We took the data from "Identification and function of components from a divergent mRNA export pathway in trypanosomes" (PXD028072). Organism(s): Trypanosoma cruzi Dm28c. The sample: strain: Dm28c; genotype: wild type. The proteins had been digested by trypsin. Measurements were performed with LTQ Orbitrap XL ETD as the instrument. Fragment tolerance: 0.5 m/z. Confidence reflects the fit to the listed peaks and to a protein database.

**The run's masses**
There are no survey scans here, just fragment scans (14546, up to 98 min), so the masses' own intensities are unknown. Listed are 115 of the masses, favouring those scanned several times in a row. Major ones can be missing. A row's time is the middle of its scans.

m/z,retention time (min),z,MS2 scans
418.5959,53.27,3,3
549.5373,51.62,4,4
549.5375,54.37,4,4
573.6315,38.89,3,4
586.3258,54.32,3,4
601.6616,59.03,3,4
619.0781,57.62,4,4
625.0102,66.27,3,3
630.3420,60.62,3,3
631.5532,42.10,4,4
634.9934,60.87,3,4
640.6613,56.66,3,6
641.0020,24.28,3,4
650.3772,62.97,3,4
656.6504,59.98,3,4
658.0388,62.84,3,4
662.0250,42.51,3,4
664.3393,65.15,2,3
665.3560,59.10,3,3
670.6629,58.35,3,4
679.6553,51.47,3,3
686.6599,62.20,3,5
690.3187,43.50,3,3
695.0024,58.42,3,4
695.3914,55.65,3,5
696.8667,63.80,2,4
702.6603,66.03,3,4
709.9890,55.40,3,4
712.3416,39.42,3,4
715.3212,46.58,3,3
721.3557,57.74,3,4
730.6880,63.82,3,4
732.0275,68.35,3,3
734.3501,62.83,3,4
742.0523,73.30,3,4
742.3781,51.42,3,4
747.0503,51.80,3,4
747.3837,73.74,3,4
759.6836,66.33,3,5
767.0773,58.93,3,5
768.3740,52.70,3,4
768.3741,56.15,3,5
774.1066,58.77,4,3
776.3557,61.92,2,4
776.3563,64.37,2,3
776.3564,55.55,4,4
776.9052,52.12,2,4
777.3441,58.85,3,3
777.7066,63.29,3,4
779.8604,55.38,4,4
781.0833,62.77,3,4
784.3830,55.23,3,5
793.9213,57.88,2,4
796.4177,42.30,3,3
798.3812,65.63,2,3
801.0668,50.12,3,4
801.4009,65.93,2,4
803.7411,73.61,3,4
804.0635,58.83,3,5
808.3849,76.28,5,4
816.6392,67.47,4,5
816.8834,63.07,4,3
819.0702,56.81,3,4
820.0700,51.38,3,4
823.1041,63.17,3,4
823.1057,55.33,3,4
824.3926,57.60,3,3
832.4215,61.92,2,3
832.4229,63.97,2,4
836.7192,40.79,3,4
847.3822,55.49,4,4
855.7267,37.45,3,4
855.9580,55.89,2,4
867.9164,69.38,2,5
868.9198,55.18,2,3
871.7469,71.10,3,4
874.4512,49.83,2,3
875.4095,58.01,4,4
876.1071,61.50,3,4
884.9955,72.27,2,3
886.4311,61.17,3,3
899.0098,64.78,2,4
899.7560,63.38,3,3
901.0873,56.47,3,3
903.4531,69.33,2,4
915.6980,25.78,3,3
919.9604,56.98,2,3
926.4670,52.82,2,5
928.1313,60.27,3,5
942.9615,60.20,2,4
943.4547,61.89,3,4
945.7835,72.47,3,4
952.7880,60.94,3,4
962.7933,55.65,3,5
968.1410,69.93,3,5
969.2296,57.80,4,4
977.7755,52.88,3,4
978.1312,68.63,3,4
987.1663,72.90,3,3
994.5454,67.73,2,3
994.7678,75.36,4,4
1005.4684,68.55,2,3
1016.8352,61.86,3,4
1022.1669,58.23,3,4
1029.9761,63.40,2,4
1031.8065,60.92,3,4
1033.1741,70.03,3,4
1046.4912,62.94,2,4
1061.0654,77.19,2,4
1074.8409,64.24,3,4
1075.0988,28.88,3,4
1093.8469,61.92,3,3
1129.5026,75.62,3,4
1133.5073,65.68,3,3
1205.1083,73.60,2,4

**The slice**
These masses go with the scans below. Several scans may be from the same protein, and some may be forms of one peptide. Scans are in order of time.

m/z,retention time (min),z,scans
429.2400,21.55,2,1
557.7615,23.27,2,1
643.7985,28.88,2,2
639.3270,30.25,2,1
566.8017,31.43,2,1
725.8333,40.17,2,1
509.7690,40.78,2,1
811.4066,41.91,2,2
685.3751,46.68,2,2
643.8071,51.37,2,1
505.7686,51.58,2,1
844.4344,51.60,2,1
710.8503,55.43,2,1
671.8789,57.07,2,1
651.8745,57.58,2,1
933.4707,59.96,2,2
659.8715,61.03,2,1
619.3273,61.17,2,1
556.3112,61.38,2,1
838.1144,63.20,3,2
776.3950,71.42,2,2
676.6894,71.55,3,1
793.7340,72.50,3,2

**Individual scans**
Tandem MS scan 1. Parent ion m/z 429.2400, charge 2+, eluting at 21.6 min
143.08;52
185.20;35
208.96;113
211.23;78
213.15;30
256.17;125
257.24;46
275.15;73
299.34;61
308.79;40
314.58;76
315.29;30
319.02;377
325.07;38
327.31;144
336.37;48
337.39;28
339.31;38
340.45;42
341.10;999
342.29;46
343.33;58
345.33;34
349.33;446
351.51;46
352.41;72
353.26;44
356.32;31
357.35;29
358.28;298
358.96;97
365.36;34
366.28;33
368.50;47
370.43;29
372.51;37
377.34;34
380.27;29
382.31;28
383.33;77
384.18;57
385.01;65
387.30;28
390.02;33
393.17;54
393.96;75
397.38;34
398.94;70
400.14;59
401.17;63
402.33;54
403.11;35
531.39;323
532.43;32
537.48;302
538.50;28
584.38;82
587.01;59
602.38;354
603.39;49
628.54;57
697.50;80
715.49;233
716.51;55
Annotation: 531.39 = y5 | 602.38 = y6 | 715.49 = y7 | 358.28 = y7^2 | 143.08 = b2 | 256.17 = b3 | 327.31 = b4 | 315.29 = y3-18 | 584.38 = y6-18 | 697.50 = y7-18 | 349.33 = y7-18^2 | 532.43 = y5 13C | 603.39 = y6 13C | 716.51 = y7 13C
Hits:
1) AALATPEGK (prob. 98%)
Source protein: Alanine aminotransferase (TCDM_05026, V5BJS7)

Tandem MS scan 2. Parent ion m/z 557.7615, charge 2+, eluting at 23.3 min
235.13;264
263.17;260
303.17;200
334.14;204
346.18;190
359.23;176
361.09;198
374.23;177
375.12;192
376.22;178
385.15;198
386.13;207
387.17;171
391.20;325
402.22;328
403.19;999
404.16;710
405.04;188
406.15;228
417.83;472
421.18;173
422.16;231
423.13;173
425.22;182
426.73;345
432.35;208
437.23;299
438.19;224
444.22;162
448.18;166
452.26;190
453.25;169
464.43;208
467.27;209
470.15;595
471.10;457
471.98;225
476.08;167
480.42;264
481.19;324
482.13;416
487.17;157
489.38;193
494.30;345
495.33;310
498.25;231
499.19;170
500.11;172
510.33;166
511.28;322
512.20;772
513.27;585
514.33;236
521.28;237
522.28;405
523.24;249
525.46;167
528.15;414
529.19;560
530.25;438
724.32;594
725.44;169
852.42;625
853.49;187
Annotation: 303.17 = y2 | 432.35 = y3 | 724.32 = y5 | 852.42 = y6 | 426.73 = y6^2 | 263.17 = b2 | 391.20 = b3 | 374.23 = b3-17 | 235.13 = a2 | 725.44 = y5 13C | 853.49 = y6 13C
Hits:
1) YVQYEEQR (prob. 95%)
Source protein: RNA helicase (TCDM_06371, V5BL56)

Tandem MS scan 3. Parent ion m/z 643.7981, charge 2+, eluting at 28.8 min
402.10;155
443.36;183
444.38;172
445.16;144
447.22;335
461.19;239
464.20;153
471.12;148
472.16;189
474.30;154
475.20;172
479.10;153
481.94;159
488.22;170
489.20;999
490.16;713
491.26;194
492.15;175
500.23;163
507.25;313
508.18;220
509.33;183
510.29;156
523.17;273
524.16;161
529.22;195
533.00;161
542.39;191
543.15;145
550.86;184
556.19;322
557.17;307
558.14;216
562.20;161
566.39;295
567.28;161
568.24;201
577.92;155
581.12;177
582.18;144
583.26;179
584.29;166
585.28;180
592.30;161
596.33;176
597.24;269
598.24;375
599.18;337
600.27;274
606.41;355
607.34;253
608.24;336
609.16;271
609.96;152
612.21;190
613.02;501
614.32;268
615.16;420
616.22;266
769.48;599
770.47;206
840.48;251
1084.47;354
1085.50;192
Annotation: 443.36 = y4 | 606.41 = y5 | 769.48 = y6 | 840.48 = y7 | 1084.47 = y9 | 447.22 = b4 | 500.23 = b5-18 | 770.47 = y6 13C | 1085.50 = y9 13C
Hits:
1) TTDEAYYQAPK (prob. 90%)
Source protein: Elongation initiation factor 2 alpha subunit (TCDM_00323, V5BSN3)

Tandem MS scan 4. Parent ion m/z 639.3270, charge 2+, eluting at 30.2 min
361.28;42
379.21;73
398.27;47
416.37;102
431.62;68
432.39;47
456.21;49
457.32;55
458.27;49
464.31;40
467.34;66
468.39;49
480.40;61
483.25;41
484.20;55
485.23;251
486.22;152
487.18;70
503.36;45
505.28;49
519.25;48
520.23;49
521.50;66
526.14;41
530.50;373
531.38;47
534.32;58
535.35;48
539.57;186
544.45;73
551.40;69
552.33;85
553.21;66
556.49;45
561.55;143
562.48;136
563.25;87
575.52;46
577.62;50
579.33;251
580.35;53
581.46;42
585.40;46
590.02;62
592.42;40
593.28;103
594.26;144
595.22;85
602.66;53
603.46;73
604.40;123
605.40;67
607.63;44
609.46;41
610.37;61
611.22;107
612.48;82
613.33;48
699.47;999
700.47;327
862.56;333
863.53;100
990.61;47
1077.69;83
Annotation: 531.38 = y5 | 699.47 = y7 | 862.56 = y8 | 990.61 = y9 | 1077.69 = y10 | 539.57 = y10^2 | 579.33 = b5 | 585.40 = y6-17 | 530.50 = y10-18^2 | 551.40 = a5 | 416.37 = y4 or b4 | 580.35 = b5 13C | 700.47 = y7 13C | 863.53 = y8 13C
Hits:
1) VTSQYPADAVAR (prob. 99%)
Source protein: Alanine aminotransferase (TCDM_05026, V5BJS7)

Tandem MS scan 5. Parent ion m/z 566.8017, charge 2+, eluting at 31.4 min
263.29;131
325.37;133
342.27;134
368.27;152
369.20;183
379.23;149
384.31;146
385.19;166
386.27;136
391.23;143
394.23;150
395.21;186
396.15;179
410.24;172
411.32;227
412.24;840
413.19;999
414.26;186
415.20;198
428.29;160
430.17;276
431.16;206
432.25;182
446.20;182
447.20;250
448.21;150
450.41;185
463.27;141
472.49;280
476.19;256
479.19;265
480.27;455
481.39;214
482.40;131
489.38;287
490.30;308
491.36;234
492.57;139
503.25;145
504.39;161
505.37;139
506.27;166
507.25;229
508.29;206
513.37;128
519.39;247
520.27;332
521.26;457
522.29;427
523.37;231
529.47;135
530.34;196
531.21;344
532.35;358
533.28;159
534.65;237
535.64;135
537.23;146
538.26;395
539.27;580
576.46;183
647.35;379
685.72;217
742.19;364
Annotation: 391.23 = y3 | 519.39 = y4 | 576.46 = y5 | 647.35 = y6
Hits:
1) TLASLAGQSER (prob. 60%)
Source protein: Proteasome regulatory non-ATPase subunit 11 (TCDM_04086, V5BMB2), if the peptide is right

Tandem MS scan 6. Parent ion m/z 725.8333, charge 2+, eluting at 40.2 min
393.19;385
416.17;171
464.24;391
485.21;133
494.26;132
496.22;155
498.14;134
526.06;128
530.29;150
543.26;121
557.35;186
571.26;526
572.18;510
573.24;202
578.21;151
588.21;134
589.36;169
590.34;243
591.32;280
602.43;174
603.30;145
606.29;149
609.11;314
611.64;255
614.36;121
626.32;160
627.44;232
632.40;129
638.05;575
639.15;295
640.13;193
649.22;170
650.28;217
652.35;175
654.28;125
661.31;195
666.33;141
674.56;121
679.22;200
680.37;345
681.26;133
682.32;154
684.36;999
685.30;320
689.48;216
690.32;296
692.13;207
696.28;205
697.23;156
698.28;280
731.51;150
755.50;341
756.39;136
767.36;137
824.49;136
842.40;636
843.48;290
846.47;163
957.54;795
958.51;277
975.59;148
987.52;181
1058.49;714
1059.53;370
Annotation: 464.24 = y4 | 627.44 = y5 | 684.36 = y6 | 755.50 = y7 | 842.40 = y8 | 957.54 = y9 | 1058.49 = y10 | 494.26 = b5 | 696.28 = b7 | 767.36 = b8 | 987.52 = b10 | 591.32 = b6-18 | 393.19 = y3 or b4 | 685.30 = y6 13C | 756.39 = y7 13C | 843.48 = y8 13C | 958.51 = y9 13C | 1059.53 = y10 13C
Hits:
1) TGAYTDSAGYAFAR (prob. 99%)
Source protein: Alanine aminotransferase (TCDM_05026, V5BJS7)

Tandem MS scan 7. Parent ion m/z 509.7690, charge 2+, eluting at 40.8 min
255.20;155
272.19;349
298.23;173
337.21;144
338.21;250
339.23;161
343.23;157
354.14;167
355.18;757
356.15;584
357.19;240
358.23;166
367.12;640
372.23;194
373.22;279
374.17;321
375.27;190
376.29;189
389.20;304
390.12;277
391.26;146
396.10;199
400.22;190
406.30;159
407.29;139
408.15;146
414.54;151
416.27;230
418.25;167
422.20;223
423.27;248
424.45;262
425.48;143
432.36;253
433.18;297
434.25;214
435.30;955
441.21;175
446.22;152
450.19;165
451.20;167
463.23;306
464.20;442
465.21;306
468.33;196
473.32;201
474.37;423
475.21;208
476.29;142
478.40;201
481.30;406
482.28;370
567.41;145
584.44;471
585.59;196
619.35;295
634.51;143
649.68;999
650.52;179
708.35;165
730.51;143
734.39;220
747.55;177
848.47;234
Annotation: 272.19 = y2 | 435.30 = y3 | 619.35 = y5 | 734.39 = y6 | 848.47 = y7 | 481.30 = y8^2 | 400.22 = b4 | 584.44 = b6 | 255.20 = y2-17 | 418.25 = y3-17 | 585.59 = b6 13C
Hits:
1) GLNDLAYPR (prob. 98%)
Source protein: RNA helicase (TCDM_06371, V5BL56)

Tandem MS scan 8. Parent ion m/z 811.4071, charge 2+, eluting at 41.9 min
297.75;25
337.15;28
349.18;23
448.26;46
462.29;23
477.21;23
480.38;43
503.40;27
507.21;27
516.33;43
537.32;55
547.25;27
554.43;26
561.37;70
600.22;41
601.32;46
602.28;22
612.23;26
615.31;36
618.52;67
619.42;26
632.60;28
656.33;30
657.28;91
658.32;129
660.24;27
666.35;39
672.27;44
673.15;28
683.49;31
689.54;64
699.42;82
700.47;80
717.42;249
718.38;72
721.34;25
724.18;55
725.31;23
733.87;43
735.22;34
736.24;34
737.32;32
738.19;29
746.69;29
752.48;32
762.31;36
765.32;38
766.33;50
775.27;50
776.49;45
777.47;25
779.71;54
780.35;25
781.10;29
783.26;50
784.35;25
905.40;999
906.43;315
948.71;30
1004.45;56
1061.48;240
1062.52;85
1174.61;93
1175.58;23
Annotation: 666.35 = y6 | 737.32 = y7 | 905.40 = y9 | 1004.45 = y10 | 1061.48 = y11 | 1174.61 = y12 | 448.26 = b4 | 561.37 = b5 | 717.42 = b7 | 601.32 = b6-17 | 699.42 = b7-18 | 602.28 = b6-17 13C | 718.38 = b7 13C | 906.43 = y9 13C | 1062.52 = y11 13C | 1175.58 = y12 13C
Hits:
1) VGYQLGVPAASDESTK (prob. 90%)
Source protein: Transmembrane 9 superfamily member (C4B63_7g345, A0A2V2VY04)

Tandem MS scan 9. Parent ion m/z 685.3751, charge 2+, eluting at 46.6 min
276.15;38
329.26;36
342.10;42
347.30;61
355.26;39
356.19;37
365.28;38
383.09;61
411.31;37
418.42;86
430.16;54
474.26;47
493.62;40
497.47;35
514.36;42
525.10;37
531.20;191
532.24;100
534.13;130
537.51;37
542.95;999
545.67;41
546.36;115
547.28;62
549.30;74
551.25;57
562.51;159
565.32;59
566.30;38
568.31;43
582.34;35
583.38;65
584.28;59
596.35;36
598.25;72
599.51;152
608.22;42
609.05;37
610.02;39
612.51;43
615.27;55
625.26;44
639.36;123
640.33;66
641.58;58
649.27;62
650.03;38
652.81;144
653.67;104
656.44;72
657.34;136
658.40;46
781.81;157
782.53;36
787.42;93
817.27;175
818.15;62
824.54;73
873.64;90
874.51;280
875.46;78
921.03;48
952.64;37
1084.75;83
Annotation: 276.15 = y2 | 347.30 = y3 | 418.42 = y4 | 546.36 = y5 | 787.42 = y7 | 874.51 = y8 | 1084.75 = y10 | 542.95 = y10^2 | 599.51 = y11^2 | 583.38 = b6 | 824.54 = b8 | 952.64 = b9 | 656.44 = y6-18 | 365.28 = b4-18 | 565.32 = b6-18 | 355.26 = a4 | 657.34 = y6-17 or y12^2 | 875.46 = y8 13C
Hits:
1) GDLPLSIQQAATR (prob. 99%)
Source protein: Uncharacterized protein (TCDM_00002, V5BXN2)

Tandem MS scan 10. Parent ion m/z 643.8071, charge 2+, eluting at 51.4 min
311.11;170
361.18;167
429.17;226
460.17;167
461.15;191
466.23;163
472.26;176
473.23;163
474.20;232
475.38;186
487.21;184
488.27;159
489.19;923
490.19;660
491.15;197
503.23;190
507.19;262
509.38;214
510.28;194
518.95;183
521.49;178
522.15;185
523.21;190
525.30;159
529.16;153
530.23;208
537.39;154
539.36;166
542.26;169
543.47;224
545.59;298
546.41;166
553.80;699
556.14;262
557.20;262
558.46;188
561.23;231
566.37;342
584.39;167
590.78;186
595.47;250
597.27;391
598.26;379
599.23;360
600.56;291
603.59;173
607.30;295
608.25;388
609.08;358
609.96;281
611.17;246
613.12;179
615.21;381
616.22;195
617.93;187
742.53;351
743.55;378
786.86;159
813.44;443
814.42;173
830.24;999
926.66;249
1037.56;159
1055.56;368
Annotation: 595.47 = y5 | 742.53 = y6 | 813.44 = y7 | 926.66 = y8 | 1055.56 = y9 | 361.18 = b3 | 474.20 = b4 | 814.42 = y7 13C
Hits:
1) AC(cam)ELAFTEFAK (prob. 85%)
Source protein: Homoserine kinase (TCDM_02119, V5BMT3)

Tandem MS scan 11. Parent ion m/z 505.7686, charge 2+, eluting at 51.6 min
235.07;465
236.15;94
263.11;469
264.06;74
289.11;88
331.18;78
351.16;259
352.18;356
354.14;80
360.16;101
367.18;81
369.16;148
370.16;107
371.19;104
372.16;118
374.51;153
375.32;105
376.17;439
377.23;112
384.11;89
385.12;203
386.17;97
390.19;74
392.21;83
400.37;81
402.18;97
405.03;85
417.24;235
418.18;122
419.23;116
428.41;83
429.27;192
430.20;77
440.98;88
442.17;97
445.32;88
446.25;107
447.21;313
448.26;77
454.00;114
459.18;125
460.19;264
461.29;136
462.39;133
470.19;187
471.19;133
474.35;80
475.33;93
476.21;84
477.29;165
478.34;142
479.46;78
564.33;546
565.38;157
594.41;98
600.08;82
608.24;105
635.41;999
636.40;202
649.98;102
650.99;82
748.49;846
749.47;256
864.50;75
Annotation: 289.11 = y3 | 417.24 = y4 | 564.33 = y5 | 635.41 = y6 | 748.49 = y7 | 263.11 = b2 | 376.17 = b3 | 447.21 = b4 | 864.50 = b8 | 235.07 = a2 | 377.23 = b3 13C | 565.38 = y5 13C | 636.40 = y6 13C | 749.47 = y7 13C
Hits:
1) DFLAFQAAK (prob. 99%)
Source protein: Putative ribosomal protein L21E (60S) (C3747_63g126, A0A2V2WS46)

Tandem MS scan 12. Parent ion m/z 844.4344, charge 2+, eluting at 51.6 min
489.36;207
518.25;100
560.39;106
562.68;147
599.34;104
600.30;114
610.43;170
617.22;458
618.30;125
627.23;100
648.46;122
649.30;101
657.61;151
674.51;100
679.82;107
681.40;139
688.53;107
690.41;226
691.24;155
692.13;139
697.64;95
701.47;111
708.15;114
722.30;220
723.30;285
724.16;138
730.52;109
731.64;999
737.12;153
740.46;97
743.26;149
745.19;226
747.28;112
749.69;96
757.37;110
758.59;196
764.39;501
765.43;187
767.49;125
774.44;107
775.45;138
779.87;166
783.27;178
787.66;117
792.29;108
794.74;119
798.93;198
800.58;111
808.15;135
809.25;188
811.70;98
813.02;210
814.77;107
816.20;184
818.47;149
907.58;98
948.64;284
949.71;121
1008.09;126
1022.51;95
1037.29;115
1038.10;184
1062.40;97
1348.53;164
Annotation: 489.36 = y4 | 617.22 = y5 | 764.39 = y6 | 948.64 = y8 | 1062.40 = y9 | 1348.53 = y12 | 731.64 = y13^2 | 740.46 = b7 | 599.34 = y5-18 | 600.30 = y5-17 | 907.58 = b9-17 | 618.30 = y5 13C | 765.43 = y6 13C | 949.71 = y8 13C
Hits:
1) IILGDNNIAFQC(cam)GPR (prob. 95%)
Source protein: sterol 22-desaturase (TCDM_02065, V5BSB7)

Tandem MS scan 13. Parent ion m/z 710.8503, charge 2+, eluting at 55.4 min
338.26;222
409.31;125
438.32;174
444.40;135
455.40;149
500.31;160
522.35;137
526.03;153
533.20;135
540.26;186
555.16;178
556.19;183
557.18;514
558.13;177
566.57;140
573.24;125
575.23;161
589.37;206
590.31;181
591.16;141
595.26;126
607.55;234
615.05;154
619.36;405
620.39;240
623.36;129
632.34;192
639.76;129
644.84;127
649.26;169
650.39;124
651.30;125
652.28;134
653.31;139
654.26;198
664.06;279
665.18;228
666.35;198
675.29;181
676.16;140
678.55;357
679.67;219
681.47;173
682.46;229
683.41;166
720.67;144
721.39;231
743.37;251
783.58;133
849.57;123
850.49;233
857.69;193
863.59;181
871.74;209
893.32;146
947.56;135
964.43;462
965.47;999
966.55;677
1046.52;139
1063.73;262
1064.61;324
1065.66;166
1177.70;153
Annotation: 444.40 = y4 | 607.55 = y5 | 678.55 = y6 | 863.59 = y8 | 743.37 = b7 | 540.26 = b5-18 | 654.26 = b6-18
Hits:
1) (pyro)-QTDTENAAYLLAK (prob. 90%)
Source protein: RNA helicase (TCDM_06371, V5BL56)

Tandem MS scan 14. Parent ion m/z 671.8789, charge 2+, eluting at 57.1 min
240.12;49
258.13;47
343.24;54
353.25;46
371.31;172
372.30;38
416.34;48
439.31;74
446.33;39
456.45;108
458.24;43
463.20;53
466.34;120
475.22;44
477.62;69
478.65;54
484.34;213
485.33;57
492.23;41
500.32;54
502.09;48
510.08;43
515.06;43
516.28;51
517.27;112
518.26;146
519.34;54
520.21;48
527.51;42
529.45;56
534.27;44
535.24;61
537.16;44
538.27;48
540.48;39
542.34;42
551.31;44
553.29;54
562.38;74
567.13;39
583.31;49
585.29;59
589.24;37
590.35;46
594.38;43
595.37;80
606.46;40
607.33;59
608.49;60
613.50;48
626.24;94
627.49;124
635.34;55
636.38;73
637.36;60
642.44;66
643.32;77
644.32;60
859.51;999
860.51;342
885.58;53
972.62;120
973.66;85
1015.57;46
Annotation: 463.20 = y4 | 562.38 = y5 | 859.51 = y8 | 972.62 = y9 | 258.13 = b3 | 371.31 = b4 | 484.34 = b5 | 446.33 = y4-17 | 240.12 = b3-18 | 353.25 = b4-18 | 466.34 = b5-18 | 343.24 = a4 | 456.45 = a5 | 372.30 = b4 13C | 485.33 = b5 13C | 860.51 = y8 13C | 973.66 = y9 13C
Hits:
1) GSLIIPSLVGAC(cam)R (prob. 99%)
Source protein: sterol 22-desaturase (TCDM_02065, V5BSB7)

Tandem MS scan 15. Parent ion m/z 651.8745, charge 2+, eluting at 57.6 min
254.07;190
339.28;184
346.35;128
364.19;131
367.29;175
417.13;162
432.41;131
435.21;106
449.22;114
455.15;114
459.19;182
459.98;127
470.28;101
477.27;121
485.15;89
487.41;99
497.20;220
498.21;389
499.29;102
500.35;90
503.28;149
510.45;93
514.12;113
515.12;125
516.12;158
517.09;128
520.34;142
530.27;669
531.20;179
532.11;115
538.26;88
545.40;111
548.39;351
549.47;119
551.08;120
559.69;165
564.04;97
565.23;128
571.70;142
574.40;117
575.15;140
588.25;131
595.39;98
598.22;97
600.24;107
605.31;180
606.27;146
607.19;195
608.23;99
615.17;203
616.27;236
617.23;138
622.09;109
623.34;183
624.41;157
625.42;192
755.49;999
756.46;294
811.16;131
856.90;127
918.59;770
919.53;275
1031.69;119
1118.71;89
Annotation: 432.41 = y3 | 545.40 = y4 | 755.49 = y6 | 918.59 = y7 | 1031.69 = y8 | 1118.71 = y9 | 548.39 = b5 | 625.42 = y5-17 | 254.07 = b3-18 | 367.29 = b4-18 | 530.27 = b5-18 | 531.20 = b5-18 13C | 549.47 = b5 13C | 756.46 = y6 13C | 919.53 = y7 13C
Hits:
1) ALSLYLPIQER (prob. 99%)
Source protein: sterol 22-desaturase (TCDM_02065, V5BSB7)

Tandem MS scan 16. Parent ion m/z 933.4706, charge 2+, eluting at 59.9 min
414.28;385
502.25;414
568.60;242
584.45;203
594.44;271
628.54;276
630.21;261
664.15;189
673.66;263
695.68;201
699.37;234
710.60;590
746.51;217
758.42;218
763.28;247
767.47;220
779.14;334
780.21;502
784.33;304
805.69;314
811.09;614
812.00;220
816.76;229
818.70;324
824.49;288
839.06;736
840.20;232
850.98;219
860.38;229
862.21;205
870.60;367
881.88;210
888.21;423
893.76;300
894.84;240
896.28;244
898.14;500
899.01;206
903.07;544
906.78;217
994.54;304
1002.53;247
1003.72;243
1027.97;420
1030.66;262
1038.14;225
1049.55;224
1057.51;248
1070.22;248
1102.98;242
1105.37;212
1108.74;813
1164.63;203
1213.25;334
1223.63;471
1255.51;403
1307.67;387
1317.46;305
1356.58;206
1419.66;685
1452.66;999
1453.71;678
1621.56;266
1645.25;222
Annotation: 414.28 = y4 | 628.54 = y6 | 1108.74 = y10 | 1223.63 = y11 | 1419.66 = y13 | 710.60 = y13^2 | 824.49 = y15^2 | 758.42 = b7 | 1452.66 = b13 | 1057.51 = b10-18 | 1453.71 = b13 13C
Hits:
1) SMVEPVDPGYYTIPLGK (prob. 90%)
Source protein: 3-methyl-2-oxobutanoate dehydrogenase (2-methylpropanoyl-transferring) (TCDM_03721, V5BIR9)

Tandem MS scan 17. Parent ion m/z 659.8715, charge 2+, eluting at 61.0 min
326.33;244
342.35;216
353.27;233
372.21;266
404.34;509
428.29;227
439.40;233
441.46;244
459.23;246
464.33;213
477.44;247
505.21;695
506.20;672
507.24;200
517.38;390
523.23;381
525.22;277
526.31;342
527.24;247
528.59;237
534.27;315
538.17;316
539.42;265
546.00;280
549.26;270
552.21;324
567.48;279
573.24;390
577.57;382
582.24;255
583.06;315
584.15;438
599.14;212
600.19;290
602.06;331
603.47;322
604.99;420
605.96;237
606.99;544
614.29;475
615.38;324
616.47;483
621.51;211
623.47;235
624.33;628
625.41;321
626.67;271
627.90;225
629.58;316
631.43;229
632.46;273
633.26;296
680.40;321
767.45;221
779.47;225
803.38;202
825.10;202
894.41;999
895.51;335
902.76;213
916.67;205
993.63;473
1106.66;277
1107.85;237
Annotation: 404.34 = y4 | 517.38 = y5 | 779.47 = y7 | 894.41 = y8 | 993.63 = y9 | 1106.66 = y10 | 326.33 = b3 | 895.51 = y8 13C | 1107.85 = y10 13C
Hits:
1) VLIVDDFIATGR (prob. 90%)
Source protein: adenine phosphoribosyltransferase (TCDM_01382, V5B9I1)

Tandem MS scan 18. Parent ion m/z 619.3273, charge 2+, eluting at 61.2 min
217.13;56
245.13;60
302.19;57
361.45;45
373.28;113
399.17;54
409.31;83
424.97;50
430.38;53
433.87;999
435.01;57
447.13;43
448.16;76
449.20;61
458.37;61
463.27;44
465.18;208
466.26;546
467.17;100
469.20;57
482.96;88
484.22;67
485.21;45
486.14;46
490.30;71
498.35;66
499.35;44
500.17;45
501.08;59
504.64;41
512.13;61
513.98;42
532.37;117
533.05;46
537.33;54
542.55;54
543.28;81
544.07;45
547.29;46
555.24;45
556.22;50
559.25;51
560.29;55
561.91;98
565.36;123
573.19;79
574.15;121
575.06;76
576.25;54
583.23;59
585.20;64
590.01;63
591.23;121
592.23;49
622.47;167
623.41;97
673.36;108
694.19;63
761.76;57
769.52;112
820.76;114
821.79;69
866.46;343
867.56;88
Annotation: 409.31 = y3 | 466.26 = y4 | 565.36 = y5 | 622.47 = y6 | 769.52 = y7 | 866.46 = y8 | 433.87 = y8^2 | 469.20 = b4 | 673.36 = b6 | 532.37 = b10^2 | 467.17 = y4 13C | 867.56 = y8 13C
Hits:
1) (pyro)-QFIPFGVGPHR (prob. 99%)
Source protein: sterol 22-desaturase (TCDM_02065, V5BSB7)

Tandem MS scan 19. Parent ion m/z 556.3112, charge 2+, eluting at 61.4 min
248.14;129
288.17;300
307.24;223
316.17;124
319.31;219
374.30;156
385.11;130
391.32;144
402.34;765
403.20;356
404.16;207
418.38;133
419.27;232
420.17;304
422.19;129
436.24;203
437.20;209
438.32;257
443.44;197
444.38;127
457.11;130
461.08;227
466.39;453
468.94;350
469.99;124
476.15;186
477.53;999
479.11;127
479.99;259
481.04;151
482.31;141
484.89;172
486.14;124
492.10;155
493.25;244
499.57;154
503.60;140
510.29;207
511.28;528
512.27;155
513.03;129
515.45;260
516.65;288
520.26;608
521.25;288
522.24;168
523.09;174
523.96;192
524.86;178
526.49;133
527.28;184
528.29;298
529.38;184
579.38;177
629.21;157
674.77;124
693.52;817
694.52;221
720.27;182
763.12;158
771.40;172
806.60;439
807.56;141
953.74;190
Annotation: 248.14 = y2 | 319.31 = y3 | 466.39 = y4 | 579.38 = y5 | 693.52 = y6 | 806.60 = y7 | 953.74 = y8 | 477.53 = y8^2 | 419.27 = b4 | 288.17 = b3-18 | 515.45 = b5-18 | 391.32 = a4 | 694.52 = y6 13C | 807.56 = y7 13C
Hits:
1) ASFLNLFATK (prob. 99%)
Source protein: sterol 22-desaturase (TCDM_02065, V5BSB7)

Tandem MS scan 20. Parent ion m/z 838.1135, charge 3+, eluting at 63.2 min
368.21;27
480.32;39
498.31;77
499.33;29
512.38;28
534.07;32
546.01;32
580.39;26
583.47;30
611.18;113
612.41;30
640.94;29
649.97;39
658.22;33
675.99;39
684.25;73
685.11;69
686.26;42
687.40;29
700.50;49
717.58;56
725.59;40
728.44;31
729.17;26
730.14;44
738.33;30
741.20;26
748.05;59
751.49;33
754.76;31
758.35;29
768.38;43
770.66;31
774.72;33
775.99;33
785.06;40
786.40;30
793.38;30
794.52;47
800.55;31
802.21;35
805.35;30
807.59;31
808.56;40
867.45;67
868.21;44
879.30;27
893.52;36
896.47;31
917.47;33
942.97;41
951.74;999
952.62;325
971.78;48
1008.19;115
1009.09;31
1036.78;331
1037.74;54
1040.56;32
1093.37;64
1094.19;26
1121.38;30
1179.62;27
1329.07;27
Annotation: 867.45 = y16^2 | 951.74 = y18^2 | 1008.19 = y19^2 | 1036.78 = y20^2 | 498.31 = b5 | 611.18 = b6 | 480.32 = b5-18 | 499.33 = b5 13C
Hits:
1) EVVLGLPAPYNTDTVLASLHSTSK (prob. 60%)
Source protein: Alanine aminotransferase (TCDM_05026, V5BJS7), if the peptide is right

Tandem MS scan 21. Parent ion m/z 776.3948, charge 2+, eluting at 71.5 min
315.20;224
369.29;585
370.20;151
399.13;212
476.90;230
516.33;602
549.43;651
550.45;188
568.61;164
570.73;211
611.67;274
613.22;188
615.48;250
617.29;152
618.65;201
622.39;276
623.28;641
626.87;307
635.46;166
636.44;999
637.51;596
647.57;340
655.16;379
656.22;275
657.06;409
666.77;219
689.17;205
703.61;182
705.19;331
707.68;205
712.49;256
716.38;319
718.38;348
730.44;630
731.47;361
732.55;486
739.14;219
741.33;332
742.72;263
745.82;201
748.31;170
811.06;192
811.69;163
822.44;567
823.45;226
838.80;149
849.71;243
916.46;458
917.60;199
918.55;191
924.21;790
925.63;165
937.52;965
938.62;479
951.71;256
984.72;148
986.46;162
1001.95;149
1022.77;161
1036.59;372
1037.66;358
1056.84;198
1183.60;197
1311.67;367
Annotation: none made
Hits: none found

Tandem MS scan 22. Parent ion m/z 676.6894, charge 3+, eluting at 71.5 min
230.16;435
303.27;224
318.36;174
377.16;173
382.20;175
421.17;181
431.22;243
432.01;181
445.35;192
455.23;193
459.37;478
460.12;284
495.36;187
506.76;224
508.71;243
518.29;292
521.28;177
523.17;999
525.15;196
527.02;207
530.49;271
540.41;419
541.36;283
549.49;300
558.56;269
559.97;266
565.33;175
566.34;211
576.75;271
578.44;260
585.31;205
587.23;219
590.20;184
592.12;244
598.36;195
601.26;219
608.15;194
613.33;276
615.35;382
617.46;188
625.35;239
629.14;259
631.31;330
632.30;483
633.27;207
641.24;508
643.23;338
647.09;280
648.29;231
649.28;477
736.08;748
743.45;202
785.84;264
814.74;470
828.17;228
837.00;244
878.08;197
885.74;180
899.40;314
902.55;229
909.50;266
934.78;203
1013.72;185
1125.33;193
Annotation: 303.27 = y3 | 459.37 = y5 | 558.56 = y6 | 743.45 = y8 | 885.74 = y10 | 1013.72 = y11 | 902.55 = b9 | 508.71 = b10^2 | 608.15 = b12^2 | 643.23 = b13^2 | 736.08 = b15^2 | 785.84 = b16^2 | 899.40 = b19^2 | 540.41 = y6-18 | 814.74 = y9 or y17^2
Hits:
1) IAESVAEAMIQAANAVGVAGR (prob. 90%)
Source protein: Homoserine kinase (TCDM_02119, V5BMT3)

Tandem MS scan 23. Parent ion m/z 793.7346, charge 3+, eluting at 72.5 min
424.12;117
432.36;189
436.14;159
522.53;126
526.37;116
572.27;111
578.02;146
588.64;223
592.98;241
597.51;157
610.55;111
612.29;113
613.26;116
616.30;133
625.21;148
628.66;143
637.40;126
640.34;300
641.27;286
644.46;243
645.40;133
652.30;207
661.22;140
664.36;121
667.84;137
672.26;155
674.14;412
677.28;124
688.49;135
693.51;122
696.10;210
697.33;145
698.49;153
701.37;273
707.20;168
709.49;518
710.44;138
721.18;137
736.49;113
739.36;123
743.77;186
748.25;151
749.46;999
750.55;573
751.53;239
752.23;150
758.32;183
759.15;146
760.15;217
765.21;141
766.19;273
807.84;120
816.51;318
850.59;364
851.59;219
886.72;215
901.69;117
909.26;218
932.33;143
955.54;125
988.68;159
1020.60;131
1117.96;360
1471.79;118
Annotation: none made
Hits: no reliable match

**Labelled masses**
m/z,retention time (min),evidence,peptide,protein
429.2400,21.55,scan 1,AALATPEGK,Alanine aminotransferase (V5BJS7)
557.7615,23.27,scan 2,YVQYEEQR,RNA helicase (V5BL56)
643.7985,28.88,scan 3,TTDEAYYQAPK,Elongation initiation factor 2 alpha subunit (V5BSN3)
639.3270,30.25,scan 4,VTSQYPADAVAR,Alanine aminotransferase (V5BJS7)
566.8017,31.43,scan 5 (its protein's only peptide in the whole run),TLASLAGQSER (uncertain),"Proteasome regulatory non-ATPase subunit 11 (V5BMB2), if the peptide is right (rests on one peptide)"
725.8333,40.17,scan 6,TGAYTDSAGYAFAR,Alanine aminotransferase (V5BJS7)
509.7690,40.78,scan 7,GLNDLAYPR,RNA helicase (V5BL56)
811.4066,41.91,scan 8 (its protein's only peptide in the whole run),VGYQLGVPAASDESTK,Transmembrane 9 superfamily member (A0A2V2VY04) (rests on one peptide)
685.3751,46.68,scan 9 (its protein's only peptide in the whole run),GDLPLSIQQAATR,Uncharacterized protein (V5BXN2) (rests on one peptide)
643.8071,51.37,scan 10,AC(cam)ELAFTEFAK,Homoserine kinase (V5BMT3)
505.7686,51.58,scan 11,DFLAFQAAK,Putative ribosomal protein L21E (60S) (A0A2V2WS46)
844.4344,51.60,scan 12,IILGDNNIAFQC(cam)GPR,sterol 22-desaturase (V5BSB7)
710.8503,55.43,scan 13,(pyro)-QTDTENAAYLLAK,RNA helicase (V5BL56)
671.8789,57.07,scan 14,GSLIIPSLVGAC(cam)R,sterol 22-desaturase (V5BSB7)
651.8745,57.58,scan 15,ALSLYLPIQER,sterol 22-desaturase (V5BSB7)
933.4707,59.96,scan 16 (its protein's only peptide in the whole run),SMVEPVDPGYYTIPLGK,3-methyl-2-oxobutanoate dehydrogenase (2-methylpropanoyl-transferring) (V5BIR9) (rests on one peptide)
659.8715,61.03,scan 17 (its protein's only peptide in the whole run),VLIVDDFIATGR,adenine phosphoribosyltransferase (V5B9I1) (rests on one peptide)
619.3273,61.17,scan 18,(pyro)-QFIPFGVGPHR,sterol 22-desaturase (V5BSB7)
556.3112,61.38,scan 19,ASFLNLFATK,sterol 22-desaturase (V5BSB7)
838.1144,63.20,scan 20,EVVLGLPAPYNTDTVLASLHSTSK (uncertain),"Alanine aminotransferase (V5BJS7), if the peptide is right"
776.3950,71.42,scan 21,not assigned,-
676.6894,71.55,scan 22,IAESVAEAMIQAANAVGVAGR,Homoserine kinase (V5BMT3)
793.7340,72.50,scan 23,not assigned,-

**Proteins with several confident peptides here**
- Scans 1, 4 and 6: 3 peptides of Alanine aminotransferase (TCDM_05026, V5BJS7). These scans cover residues 41-49, 94-105 and 117-130 of its 500 residues. Scan 20 may belong here too.
- Scans 2, 7 and 13: 3 peptides of RNA helicase (TCDM_06371, V5BL56). These scans cover residues 130-138, 375-387 and 506-513 of its 543 residues.
- Scans 10 and 22: 2 peptides of Homoserine kinase (TCDM_02119, V5BMT3). These scans cover residues 67-77 and 288-308 of its 336 residues.
- Scans 12, 14, 15, 18 and 19: 5 peptides of sterol 22-desaturase (TCDM_02065, V5BSB7). These scans cover residues 121-135, 141-161, 396-408 and 435-445 of its 505 residues.